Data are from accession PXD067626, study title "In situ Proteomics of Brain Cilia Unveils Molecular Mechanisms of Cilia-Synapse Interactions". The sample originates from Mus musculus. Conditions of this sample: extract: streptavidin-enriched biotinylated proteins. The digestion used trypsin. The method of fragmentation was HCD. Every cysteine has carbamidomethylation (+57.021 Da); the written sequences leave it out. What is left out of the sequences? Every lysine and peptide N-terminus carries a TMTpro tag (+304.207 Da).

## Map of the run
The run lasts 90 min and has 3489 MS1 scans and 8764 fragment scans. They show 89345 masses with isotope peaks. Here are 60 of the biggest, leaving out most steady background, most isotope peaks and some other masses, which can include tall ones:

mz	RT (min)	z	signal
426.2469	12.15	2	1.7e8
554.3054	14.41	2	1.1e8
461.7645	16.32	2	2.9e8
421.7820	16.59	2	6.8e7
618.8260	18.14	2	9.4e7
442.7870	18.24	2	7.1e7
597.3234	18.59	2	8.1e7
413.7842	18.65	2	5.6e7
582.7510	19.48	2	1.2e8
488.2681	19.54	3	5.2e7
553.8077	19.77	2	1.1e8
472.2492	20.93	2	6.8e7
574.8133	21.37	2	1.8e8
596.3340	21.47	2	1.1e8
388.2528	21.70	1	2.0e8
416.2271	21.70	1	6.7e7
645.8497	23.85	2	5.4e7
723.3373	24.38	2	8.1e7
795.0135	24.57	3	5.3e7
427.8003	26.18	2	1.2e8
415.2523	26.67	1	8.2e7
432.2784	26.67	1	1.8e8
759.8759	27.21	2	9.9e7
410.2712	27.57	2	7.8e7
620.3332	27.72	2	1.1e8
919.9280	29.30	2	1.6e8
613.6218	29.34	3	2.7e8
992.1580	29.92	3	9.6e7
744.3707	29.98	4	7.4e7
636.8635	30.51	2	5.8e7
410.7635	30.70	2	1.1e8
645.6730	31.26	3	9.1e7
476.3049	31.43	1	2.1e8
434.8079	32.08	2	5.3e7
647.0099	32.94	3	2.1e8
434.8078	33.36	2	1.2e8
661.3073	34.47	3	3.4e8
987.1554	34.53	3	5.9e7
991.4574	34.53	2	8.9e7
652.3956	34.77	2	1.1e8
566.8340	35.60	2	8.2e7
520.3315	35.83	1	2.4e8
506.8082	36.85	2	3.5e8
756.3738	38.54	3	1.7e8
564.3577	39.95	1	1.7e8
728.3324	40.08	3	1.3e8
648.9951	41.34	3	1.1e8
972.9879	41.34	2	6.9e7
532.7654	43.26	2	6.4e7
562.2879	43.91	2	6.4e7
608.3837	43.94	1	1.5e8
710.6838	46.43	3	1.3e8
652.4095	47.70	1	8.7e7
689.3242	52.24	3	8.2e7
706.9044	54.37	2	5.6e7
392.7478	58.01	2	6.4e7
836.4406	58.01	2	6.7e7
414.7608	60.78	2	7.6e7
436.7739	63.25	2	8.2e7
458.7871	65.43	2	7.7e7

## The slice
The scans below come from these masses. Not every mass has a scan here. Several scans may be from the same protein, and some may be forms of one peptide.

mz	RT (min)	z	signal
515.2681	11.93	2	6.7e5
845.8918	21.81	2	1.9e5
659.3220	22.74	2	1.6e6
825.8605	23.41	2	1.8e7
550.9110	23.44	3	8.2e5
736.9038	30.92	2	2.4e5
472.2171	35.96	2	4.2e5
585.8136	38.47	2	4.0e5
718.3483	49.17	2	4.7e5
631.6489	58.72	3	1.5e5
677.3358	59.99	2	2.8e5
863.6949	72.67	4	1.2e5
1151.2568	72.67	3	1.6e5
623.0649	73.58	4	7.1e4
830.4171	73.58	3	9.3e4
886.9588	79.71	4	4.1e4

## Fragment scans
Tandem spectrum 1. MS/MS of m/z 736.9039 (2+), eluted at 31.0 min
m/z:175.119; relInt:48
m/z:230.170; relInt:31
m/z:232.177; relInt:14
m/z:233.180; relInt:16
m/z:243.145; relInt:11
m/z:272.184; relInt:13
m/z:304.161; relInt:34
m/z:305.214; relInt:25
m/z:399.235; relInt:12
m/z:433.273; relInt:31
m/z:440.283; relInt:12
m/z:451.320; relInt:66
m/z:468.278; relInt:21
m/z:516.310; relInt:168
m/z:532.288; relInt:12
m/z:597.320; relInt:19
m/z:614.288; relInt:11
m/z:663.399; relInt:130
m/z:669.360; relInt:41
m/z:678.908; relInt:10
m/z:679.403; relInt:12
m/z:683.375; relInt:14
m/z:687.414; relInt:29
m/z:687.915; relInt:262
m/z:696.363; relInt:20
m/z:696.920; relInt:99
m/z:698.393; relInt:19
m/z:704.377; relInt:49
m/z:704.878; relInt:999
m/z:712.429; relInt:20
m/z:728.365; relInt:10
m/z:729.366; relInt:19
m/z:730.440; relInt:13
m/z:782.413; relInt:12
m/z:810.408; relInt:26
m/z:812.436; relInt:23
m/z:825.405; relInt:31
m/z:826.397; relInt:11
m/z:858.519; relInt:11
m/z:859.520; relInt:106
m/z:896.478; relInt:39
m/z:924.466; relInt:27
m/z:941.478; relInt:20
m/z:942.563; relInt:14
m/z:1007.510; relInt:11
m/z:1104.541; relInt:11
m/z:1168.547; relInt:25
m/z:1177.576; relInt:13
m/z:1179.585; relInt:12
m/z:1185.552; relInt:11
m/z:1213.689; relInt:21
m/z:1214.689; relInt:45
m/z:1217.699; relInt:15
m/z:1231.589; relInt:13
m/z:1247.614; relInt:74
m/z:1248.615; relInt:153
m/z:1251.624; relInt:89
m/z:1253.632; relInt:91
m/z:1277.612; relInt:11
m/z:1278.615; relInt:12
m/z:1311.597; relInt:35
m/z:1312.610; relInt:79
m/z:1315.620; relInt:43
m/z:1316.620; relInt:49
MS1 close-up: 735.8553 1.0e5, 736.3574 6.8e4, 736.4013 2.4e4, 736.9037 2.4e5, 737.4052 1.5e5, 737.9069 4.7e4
Labelled peaks:
y1 +K	451.32
y3 +PD	663.40
y5 +PV	859.52
b1 +Q	433.27
b2 +T(ph)	614.29
b4 +PV	810.41
y6-H3PO4	942.56
b2-H3PO4	516.31
b4-H3PO4	712.43
a4	782.41
p-H3PO4^2	687.92
tag ion	305.21
Peptide call: QT(ph)PVPDK
Confidence: 90%
Alternatives: none close

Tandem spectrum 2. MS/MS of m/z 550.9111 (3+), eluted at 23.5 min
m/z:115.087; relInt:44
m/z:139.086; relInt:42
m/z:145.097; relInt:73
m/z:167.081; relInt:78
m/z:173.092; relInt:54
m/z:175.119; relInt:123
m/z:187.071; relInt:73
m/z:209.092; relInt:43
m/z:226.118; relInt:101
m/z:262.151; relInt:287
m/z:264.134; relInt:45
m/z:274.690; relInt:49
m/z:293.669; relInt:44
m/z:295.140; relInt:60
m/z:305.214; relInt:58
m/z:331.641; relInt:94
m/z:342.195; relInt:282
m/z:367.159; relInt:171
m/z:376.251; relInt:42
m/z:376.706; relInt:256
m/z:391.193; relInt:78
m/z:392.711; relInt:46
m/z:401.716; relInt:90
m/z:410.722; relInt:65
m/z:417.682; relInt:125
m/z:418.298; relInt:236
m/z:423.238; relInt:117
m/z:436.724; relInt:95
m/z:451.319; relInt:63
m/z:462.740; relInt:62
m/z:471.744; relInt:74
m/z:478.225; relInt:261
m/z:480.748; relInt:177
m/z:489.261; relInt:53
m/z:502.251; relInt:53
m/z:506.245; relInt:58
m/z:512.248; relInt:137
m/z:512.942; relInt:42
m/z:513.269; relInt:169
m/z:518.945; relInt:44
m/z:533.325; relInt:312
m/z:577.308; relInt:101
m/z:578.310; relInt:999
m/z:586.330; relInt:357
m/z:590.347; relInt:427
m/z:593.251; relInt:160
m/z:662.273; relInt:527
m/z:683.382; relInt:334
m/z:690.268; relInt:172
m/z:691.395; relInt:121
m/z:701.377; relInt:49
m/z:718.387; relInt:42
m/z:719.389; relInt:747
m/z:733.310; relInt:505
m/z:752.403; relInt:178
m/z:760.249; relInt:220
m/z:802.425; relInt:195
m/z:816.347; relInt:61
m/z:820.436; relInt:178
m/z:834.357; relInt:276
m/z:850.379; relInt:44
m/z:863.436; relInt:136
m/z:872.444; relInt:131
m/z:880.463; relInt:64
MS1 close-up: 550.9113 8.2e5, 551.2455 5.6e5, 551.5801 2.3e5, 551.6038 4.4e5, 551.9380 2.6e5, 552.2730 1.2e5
Labelled peaks:
y1 +R	175.12
y2 +S	262.15
y3 +E	391.19
y4 +S	478.23
y5 +D	593.25
y6 +S(ph)	760.25
b1 +L	418.30
b2 +D	533.33
b3 +G	590.35
b4 +E	719.39
b5 +T	820.44
y6-H3PO4	662.27
y6-H3PO4^2	331.64
y7-H3PO4	733.31
y7-H3PO4^2	367.16
y8-H3PO4	834.36
y8-H3PO4^2	417.68
b4-H2O	701.38
b5-H2O	802.43
a4	691.40
internal-TA-CO	145.10
internal-TA	173.09
internal-GE	187.07
tag ion	305.21
Peptide call: LDGETAS(ph)DSESR
Confidence: 99%
Alternatives: none close

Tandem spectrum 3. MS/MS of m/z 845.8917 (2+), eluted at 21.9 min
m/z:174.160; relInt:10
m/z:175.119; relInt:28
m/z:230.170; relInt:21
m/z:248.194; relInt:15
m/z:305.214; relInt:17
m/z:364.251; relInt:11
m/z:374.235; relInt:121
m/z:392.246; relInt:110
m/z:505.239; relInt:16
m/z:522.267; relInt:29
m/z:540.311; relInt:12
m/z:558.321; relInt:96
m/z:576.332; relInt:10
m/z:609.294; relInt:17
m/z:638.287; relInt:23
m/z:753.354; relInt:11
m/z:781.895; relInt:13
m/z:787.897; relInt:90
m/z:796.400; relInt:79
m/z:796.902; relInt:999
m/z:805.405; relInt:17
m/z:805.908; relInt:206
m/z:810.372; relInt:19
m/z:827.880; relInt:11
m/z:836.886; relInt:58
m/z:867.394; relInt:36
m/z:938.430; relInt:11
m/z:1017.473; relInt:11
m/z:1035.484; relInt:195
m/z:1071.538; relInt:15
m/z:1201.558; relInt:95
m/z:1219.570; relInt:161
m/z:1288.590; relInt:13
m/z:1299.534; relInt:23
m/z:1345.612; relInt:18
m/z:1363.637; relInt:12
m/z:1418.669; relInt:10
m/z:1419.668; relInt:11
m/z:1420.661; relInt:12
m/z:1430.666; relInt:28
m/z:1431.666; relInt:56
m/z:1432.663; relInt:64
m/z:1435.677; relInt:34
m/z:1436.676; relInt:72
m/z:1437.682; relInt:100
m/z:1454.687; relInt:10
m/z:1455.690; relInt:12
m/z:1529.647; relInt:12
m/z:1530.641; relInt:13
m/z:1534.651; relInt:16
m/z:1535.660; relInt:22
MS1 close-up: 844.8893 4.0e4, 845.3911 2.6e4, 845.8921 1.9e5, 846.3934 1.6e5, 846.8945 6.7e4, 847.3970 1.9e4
Labelled peaks:
y1 +R	175.12
y4 +PYS	522.27
y5 +S	609.29
y8 +GGS	810.37
y9 +G	867.39
y11 +PA	1035.48
y13 +PS	1219.57
b4	753.35
b7 +AGG	938.43
y4-NH3	505.24
y11-H2O	1017.47
y13-H2O	1201.56
b3-H3PO4	558.32
b3-H2O	638.29
b10-H3PO4	1071.54
p-H3PO4^2	796.90
p-H2O^2	836.89
tag ion	305.21
Peptide call: S(ph)PSPAGGGSSPYSR
Confidence: 50%
Alternatives: SPS(ph)PAGGGSSPYSR 45%
Positional isomers that this scan does not fully resolve.

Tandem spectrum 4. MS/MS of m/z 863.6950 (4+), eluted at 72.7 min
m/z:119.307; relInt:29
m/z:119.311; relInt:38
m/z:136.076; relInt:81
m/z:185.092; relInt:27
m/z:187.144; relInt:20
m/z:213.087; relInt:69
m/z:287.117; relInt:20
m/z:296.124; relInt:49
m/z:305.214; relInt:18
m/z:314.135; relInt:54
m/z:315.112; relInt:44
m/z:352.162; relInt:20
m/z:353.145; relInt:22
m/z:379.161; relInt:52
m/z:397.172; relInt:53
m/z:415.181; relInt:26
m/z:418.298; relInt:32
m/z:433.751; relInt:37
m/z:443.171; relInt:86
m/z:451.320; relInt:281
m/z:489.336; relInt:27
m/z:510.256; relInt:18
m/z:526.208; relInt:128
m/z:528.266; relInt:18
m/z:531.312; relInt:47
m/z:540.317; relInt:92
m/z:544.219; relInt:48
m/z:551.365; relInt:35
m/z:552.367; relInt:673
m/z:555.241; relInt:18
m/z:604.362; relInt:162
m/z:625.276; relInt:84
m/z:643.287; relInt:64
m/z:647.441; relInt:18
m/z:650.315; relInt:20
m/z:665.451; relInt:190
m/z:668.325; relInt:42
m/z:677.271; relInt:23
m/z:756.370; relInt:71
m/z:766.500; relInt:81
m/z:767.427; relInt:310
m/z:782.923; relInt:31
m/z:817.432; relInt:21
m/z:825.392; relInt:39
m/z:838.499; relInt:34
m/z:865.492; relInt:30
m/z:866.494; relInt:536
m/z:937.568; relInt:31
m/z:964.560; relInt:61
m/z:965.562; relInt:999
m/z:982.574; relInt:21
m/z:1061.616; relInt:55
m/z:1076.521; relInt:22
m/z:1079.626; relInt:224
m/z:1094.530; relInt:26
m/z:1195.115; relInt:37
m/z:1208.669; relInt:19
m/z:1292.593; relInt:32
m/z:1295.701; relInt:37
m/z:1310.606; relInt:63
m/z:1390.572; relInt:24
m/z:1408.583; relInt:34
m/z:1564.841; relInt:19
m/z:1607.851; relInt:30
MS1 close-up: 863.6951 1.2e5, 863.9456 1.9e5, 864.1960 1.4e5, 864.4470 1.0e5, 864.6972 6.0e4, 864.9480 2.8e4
Labelled peaks:
y1 +K	451.32
y2 +T	552.37
y3 +L	665.45
y4 +T	766.50
y6 +DT	982.57
y7 +P	1079.63
y7^2	540.32
y8 +E	1208.67
y9 +S	1295.70
y12 +PTA	1564.84
y12^2	782.92
b1 +L	418.30
b2 +A	489.34
b3 +D	604.36
b4 +Y	767.43
b5 +V	866.49
b6 +V	965.56
b12	1607.85
y3-H2O	647.44
y6-H2O	964.56
y7-H2O	1061.62
y7-H2O^2	531.31
y13-H3PO4^2	817.43
y20-H3PO4^2	1195.12
a5	838.50
a6	937.57
internal-PD-CO	185.09
internal-PD	213.09
internal-SEP-H2O	296.12
internal-SEP	314.14
internal-PGC	315.11
internal-PDTT	415.18
internal-PGCQ	443.17
internal-PDTTL	528.27
internal-PGCQT	544.22
internal-PGCQTV	643.29
Y immonium	136.08
tag ion	305.21
Peptide call: LADYVVPGCQTVLS(ph)PTASEPDTTLTK
Confidence: 98%
Alternatives: none close

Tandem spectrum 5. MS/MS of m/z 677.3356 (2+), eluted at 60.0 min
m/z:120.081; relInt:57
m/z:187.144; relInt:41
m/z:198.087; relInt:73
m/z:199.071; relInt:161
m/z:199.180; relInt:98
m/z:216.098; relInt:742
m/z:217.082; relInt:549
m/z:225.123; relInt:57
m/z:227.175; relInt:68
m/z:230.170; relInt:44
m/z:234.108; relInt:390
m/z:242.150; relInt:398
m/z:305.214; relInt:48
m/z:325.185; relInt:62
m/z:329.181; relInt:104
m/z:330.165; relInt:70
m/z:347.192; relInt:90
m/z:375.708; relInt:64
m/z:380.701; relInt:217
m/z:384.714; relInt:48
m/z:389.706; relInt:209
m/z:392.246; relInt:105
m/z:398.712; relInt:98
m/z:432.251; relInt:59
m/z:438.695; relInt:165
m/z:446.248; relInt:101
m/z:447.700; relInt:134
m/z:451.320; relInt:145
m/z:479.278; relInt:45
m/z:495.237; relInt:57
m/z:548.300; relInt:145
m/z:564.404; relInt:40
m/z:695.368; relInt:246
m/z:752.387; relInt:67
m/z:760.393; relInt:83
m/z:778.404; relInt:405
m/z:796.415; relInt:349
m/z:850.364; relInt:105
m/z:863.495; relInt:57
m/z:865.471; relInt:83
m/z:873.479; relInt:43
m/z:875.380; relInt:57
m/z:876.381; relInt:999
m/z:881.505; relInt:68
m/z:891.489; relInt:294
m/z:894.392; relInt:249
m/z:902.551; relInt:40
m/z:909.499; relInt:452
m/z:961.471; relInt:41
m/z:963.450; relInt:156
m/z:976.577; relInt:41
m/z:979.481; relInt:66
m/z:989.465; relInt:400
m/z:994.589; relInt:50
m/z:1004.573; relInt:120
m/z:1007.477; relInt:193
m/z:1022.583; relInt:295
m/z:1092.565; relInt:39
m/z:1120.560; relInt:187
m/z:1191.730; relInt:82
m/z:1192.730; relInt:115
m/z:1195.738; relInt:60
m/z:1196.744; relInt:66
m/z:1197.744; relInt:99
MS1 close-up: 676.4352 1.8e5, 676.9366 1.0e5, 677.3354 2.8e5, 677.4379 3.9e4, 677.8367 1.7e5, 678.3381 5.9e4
Labelled peaks:
y2 +QS	234.11
y3 +L	347.19
b1 +S	392.25
b2 +S	479.28
b5 +S(ph)FT	894.39
b6 +L	1007.48
b7 +L	1120.56
y2-H2O	216.10
y2-NH3	217.08
y3-H2O	329.18
y3-NH3	330.17
b3-H3PO4	548.30
b4-H3PO4	695.37
b5-H3PO4	796.42
b5-H2O	876.38
b6-H3PO4	909.50
b6-H2O	989.47
b7-H3PO4	1022.58
a6	979.48
a7	1092.57
internal-LL-CO	199.18
internal-LL	227.18
internal-LQ	242.15
F immonium	120.08
tag ion	305.21
Peptide call: SSS(ph)FTLLQS
Confidence: 98%
Alternatives: none close

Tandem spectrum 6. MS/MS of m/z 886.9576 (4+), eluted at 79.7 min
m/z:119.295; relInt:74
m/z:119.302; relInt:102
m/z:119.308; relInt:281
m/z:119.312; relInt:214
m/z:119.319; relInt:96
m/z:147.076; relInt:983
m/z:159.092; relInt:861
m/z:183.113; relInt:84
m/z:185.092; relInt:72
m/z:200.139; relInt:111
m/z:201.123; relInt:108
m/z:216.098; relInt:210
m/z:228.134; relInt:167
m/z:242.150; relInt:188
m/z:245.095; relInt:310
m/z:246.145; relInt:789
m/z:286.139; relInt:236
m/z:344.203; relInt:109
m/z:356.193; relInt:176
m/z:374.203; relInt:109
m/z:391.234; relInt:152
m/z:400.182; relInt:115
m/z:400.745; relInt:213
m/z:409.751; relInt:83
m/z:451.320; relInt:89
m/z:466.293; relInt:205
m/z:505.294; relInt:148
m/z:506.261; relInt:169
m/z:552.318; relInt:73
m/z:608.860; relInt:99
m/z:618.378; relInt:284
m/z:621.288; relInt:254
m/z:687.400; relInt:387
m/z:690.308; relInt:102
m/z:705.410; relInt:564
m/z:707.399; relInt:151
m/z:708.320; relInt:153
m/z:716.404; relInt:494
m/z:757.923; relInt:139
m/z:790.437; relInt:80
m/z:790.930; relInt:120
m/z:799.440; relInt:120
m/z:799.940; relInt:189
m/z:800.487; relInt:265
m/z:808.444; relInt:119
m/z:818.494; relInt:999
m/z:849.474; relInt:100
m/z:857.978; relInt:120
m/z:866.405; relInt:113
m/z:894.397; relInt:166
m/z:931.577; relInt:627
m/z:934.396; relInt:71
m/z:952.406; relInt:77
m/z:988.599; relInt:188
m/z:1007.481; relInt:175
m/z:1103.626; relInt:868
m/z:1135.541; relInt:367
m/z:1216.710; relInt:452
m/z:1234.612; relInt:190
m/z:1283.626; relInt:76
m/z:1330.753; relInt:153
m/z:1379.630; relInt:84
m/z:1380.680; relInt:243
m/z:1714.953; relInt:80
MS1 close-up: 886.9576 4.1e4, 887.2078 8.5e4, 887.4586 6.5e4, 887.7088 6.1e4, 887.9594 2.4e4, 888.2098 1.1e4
Labelled peaks:
y1 +Q	147.08
y2 +V	246.15
y3 +Q	374.20
y11	1283.63
y12 +P	1380.68
b2 +EA	505.29
b3 +L	618.38
b4 +S	705.41
b5 +I	818.49
b6 +I	931.58
b7 +G	988.60
b8 +D	1103.63
b9 +I	1216.71
b10 +N	1330.75
y2-H2O	228.13
y3-H2O	356.19
b4-H2O	687.40
b5-H2O	800.49
b14-H2O	1714.95
internal-LS-H2O	183.11
internal-LS	201.12
internal-NT	216.10
internal-LQ	242.15
internal-PM(ox)	245.10
internal-IGD	286.14
internal-PPPV	391.23
internal-GDIN	400.18
internal-PPPVD	506.26
internal-PPPVDD	621.29
W immonium	159.09
Peptide call: EALSIIGDINTTTVSTPM(ox)PPPVDDSWLQVQ
Confidence: 85%
Alternatives: none close

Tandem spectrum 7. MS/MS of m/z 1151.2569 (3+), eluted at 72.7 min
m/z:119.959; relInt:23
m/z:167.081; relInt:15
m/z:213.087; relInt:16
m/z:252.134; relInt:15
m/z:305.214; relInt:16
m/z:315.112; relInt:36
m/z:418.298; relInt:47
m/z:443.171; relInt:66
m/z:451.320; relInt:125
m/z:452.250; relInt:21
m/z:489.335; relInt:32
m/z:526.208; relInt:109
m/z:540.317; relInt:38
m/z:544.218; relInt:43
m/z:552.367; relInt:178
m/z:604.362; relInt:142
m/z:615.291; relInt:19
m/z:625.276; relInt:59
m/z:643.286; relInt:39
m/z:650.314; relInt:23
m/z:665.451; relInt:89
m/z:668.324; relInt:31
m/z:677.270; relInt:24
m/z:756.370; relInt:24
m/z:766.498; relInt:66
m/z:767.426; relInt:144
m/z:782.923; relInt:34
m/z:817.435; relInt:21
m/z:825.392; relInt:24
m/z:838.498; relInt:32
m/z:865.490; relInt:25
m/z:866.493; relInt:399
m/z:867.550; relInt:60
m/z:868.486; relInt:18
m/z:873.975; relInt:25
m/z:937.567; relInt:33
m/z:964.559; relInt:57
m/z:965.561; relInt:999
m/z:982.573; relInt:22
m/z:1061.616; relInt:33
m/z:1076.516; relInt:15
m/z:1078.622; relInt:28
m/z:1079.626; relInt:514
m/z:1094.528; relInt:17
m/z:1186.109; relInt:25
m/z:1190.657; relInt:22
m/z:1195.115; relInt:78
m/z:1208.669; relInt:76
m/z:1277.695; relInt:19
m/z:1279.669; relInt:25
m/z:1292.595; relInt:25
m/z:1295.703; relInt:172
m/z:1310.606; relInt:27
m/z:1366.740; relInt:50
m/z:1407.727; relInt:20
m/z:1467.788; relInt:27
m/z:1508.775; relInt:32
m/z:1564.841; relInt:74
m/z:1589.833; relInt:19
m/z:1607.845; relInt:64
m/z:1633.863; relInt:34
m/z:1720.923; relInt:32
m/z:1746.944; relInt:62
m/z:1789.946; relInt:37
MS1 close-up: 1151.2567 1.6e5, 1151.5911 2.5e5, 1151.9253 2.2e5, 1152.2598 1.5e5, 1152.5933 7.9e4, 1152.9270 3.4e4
Same neutral mass as scan 4, at another charge and at about the same time. Recurring here: that scan's y4, y6, y7, y7^2, y8, y9, y12 and y12^2.
Labelled peaks:
y1 +K	451.32
y2 +T	552.37
y3 +L	665.45
y4 +T	766.50
y5 +T	867.55
y6 +D	982.57
y7 +P	1079.63
y7^2	540.32
y8 +E	1208.67
y9 +S	1295.70
y10 +A	1366.74
y11 +T	1467.79
y12 +P	1564.84
y12^2	782.92
b1 +L	418.30
b2 +A	489.34
b3 +D	604.36
b4 +Y	767.43
b5 +V	866.49
b6 +V	965.56
b9 +PGC	1279.67
b10 +Q	1407.73
b11 +T	1508.78
b12 +V	1607.85
b13 +L	1720.92
y6-H2O	964.56
y7-H2O	1061.62
y8-H2O	1190.66
y9-H2O	1277.70
y13-H3PO4	1633.86
y13-H3PO4^2	817.44
y14-H3PO4	1746.94
y14-H3PO4^2	873.98
y20-H3PO4^2	1195.12
b12-H2O	1589.83
b14-H3PO4	1789.95
a5	838.50
a6	937.57
internal-PD	213.09
internal-PGC	315.11
internal-PGCQ	443.17
internal-PGCQT	544.22
internal-PGCQTV	643.29
tag ion	305.21
Peptide call: LADYVVPGCQTVLS(ph)PTASEPDTTLTK
Confidence: 99%
Alternatives: none close

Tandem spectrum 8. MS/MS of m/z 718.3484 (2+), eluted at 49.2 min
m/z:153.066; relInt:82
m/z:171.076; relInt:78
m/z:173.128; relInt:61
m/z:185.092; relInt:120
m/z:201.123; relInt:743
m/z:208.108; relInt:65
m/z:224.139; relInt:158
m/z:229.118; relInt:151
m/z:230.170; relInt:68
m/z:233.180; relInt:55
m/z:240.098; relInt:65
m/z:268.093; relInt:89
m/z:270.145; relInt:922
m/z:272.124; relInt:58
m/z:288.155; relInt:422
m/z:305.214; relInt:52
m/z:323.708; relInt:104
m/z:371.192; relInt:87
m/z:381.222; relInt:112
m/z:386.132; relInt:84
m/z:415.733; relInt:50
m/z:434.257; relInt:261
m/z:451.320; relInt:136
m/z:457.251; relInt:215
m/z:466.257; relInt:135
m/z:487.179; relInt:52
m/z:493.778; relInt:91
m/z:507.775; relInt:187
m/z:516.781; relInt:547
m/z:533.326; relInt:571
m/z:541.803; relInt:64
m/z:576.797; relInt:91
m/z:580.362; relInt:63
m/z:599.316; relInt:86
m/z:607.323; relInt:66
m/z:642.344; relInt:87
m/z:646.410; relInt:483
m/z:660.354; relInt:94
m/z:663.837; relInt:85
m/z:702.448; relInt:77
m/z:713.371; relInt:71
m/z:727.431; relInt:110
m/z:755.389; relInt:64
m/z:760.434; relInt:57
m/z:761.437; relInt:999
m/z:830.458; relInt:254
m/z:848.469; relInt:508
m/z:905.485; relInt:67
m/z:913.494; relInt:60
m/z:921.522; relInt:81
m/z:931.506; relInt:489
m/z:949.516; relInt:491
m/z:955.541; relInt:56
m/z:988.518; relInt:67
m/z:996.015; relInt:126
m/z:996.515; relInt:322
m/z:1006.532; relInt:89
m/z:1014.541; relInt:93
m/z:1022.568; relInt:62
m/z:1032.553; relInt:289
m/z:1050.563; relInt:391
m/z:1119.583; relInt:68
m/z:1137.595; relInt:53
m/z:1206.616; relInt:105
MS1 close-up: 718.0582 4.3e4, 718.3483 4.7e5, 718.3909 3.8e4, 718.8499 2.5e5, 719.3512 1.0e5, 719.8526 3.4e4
Labelled peaks:
y3 +SS(ph)L	386.13
y4 +T	487.18
b1 +E	434.26
b2 +V	533.33
b3 +L	646.41
b4 +D	761.44
b5 +S	848.47
b6 +T	949.52
b7 +T	1050.56
b8 +S	1137.60
y2-H3PO4	201.12
y3-H3PO4	288.16
b5-H2O	830.46
b6-H2O	931.51
b7-H2O	1032.55
b8-H2O	1119.58
b9-H3PO4	1206.62
a6	921.52
a7	1022.57
internal-LD	229.12
tag ion	305.21
Peptide call: EVLDSTTSS(ph)L
Confidence: 98%
Alternatives: none close

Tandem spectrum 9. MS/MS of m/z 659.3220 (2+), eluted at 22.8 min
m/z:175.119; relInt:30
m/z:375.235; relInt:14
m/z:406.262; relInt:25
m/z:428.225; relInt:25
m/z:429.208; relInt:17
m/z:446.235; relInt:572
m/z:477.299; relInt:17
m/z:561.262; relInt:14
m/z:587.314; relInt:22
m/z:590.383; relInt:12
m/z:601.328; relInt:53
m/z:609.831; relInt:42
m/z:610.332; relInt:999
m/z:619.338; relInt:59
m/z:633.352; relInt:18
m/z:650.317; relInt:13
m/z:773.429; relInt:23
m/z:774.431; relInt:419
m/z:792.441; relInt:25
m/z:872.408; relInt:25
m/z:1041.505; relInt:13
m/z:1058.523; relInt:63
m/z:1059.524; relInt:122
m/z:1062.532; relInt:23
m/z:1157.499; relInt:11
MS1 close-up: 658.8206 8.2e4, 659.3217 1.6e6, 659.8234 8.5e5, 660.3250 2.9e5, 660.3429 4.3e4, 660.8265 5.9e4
Labelled peaks:
y1 +R	175.12
y4 +PSS	446.24
y5 +D	561.26
b1 +T	406.26
b2 +A	477.30
b3 +L	590.38
b5 +S(ph)D	872.41
y4-H2O	428.23
y4-NH3	429.21
b5-H3PO4	774.43
p-H3PO4^2	610.33
p-H2O^2	650.32
Peptide call: TALS(ph)DPSSR
Confidence: 99%
Alternatives: none close

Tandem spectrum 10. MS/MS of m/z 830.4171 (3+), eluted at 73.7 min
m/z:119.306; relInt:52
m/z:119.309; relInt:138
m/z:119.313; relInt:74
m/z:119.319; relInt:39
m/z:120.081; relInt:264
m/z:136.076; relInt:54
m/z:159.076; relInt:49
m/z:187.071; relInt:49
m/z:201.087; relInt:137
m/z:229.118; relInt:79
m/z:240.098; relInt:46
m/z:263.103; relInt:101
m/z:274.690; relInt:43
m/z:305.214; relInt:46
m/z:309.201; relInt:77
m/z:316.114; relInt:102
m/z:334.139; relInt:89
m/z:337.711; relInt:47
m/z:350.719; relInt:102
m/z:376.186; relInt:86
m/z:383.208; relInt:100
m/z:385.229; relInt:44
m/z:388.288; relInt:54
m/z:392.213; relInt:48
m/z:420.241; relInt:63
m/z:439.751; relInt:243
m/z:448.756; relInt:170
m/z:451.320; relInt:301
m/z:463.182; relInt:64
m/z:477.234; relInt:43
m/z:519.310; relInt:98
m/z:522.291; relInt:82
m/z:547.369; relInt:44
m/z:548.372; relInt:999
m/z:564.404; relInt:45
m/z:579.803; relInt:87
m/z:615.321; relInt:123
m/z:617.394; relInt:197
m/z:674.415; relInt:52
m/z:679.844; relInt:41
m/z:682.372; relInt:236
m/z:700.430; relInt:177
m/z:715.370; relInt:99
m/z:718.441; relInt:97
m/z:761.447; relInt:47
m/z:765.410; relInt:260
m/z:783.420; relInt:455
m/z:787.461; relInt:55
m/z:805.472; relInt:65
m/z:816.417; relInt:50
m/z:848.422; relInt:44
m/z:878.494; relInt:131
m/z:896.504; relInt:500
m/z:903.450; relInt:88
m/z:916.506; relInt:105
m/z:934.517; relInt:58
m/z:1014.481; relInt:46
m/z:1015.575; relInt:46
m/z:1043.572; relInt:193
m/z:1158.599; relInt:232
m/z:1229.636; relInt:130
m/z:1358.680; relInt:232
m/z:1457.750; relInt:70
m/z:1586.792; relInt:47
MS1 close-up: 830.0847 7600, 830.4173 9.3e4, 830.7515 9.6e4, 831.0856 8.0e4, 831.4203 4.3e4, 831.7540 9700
Labelled peaks:
y1 +K	451.32
y2 +P	548.37
y2^2	274.69
y3 +S(ph)	715.37
y4 +T	816.42
y5 +S	903.45
b1 +D	420.24
b2 +V	519.31
b3 +Y	682.37
b4 +T	783.42
b5 +I	896.50
b6 +F	1043.57
b7 +D	1158.60
b8 +A	1229.64
b9 +E	1358.68
b10 +V	1457.75
b11 +E	1586.79
y3-H3PO4	617.39
y3-H3PO4^2	309.20
y4-H3PO4	718.44
y5-H3PO4	805.47
y6-H3PO4	934.52
y6-H2O	1014.48
b4-H2O	765.41
b5-H2O	878.49
a6	1015.58
internal-DA-CO	159.08
internal-DA	187.07
internal-AE	201.09
internal-EV	229.12
internal-FD	263.10
internal-DAE	316.11
internal-FDA	334.14
internal-IFD	376.19
internal-FDAE	463.18
internal-TIFD	477.23
F immonium	120.08
Y immonium	136.08
tag ion	305.21
Peptide call: DVYTIFDAEVESTS(ph)PK
Confidence: 99%
Alternatives: none close

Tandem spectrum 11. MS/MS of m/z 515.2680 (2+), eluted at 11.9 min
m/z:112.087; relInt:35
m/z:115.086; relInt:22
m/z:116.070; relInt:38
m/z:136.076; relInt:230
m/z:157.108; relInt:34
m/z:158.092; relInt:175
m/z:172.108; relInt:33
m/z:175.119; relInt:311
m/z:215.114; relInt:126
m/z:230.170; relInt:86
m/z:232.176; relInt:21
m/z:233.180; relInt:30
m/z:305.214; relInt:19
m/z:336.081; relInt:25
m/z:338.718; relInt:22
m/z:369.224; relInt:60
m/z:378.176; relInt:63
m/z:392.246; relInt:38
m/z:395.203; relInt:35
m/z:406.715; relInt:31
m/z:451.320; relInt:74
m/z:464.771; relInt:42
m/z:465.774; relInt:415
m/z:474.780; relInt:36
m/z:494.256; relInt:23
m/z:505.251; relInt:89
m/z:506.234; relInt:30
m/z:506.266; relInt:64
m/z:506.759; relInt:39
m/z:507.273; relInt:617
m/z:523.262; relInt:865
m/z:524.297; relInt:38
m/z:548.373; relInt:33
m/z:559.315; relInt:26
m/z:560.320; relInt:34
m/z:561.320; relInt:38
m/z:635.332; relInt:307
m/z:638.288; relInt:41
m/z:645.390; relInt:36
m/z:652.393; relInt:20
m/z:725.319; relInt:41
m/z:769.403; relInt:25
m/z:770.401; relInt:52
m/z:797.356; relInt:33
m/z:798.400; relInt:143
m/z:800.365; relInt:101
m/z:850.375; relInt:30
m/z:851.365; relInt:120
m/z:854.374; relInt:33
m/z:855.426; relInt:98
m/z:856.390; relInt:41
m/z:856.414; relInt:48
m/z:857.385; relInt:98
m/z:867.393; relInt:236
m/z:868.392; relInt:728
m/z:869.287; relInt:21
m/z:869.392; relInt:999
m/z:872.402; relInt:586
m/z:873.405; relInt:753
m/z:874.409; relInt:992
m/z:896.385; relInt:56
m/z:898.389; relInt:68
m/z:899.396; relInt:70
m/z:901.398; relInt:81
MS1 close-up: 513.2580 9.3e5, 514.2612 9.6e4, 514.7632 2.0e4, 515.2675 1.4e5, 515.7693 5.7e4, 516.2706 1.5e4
Labelled peaks:
y1 +R	175.12
y5	523.26
y6 +D	638.29
b1 +S	392.25
b2 +D	507.27
b5 +GFS	798.40
y1-H2O	157.11
y1-NH3	158.09
y2-NH3	215.11
y5-H2O	505.25
y5-NH3	506.23
a5	770.40
p-H2O^2	506.27
p-NH3^2	506.76
R-NH3 immonium	112.09
tag ion	305.21
Peptide call: SDGFSGR
Confidence: 90%
Alternatives: none close

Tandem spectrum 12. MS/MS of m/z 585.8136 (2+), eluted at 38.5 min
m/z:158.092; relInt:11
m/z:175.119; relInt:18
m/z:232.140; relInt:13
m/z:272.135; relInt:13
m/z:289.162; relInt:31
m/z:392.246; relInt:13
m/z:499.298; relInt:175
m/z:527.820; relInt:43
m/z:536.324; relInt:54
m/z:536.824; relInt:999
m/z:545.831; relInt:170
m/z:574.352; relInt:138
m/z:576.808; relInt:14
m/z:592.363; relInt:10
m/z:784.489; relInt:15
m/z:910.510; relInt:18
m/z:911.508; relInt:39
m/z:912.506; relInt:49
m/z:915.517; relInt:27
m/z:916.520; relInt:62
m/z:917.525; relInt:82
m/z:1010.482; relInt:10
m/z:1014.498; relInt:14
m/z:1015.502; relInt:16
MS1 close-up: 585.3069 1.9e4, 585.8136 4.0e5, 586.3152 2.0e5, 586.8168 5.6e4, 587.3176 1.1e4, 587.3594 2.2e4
Labelled peaks:
y1 +R	175.12
y2 +G	232.14
y3 +G	289.16
y5 +PL	499.30
b1 +S	392.25
y1-NH3	158.09
y3-NH3	272.14
b3-H3PO4	574.35
b5-H3PO4	784.49
p-H3PO4^2	536.82
p-H2O^2	576.81
Peptide call: SLS(ph)PLGGR
Confidence: 98%
Alternatives: none close

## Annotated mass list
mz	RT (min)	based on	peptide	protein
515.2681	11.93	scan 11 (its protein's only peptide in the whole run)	SDGFSGR	Kalrn (rests on one peptide)
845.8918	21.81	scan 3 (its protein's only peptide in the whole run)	S(ph)PSPAGGGSSPYSR (site uncertain)	Cdk13 (rests on one peptide)
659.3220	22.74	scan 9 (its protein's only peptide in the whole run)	TALS(ph)DPSSR	Herc1 (rests on one peptide)
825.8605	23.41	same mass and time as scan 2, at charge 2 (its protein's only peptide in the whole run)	LDGETAS(ph)DSESR	Cds2 (rests on one peptide)
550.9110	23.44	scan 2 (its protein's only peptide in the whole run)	LDGETAS(ph)DSESR	Cds2 (rests on one peptide)
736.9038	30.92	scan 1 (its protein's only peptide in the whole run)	QT(ph)PVPDK	Kif3a (rests on one peptide)
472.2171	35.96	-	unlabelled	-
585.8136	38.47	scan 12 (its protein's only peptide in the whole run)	SLS(ph)PLGGR	Cdk13 (rests on one peptide)
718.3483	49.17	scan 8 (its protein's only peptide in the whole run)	EVLDSTTSS(ph)L	Grm3 (rests on one peptide)
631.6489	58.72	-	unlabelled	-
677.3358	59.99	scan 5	SSS(ph)FTLLQS	Hectd4
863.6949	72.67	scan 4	LADYVVPGCQTVLS(ph)PTASEPDTTLTK	Hectd4
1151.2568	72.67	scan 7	LADYVVPGCQTVLS(ph)PTASEPDTTLTK	Hectd4
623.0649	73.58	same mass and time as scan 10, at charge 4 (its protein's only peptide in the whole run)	DVYTIFDAEVESTS(ph)PK	Exoc6b (rests on one peptide)
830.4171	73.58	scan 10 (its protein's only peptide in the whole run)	DVYTIFDAEVESTS(ph)PK	Exoc6b (rests on one peptide)
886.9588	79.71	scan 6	EALSIIGDINTTTVSTPM(ox)PPPVDDSWLQVQ	Dnm1

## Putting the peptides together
- Scans 3 and 12: 2 peptides of Cyclin-dependent kinase 13 (Cdk13, Q69ZA1). These scans cover residues 316-323 and 341-354 of its 1511 residues.
- Scans 4, 5 and 7: 2 peptides of HECT domain E3 ubiquitin protein ligase 4 (Hectd4, E9Q2E4). These scans cover residues 1560-1568 and 1903-1928 of its 4418 residues.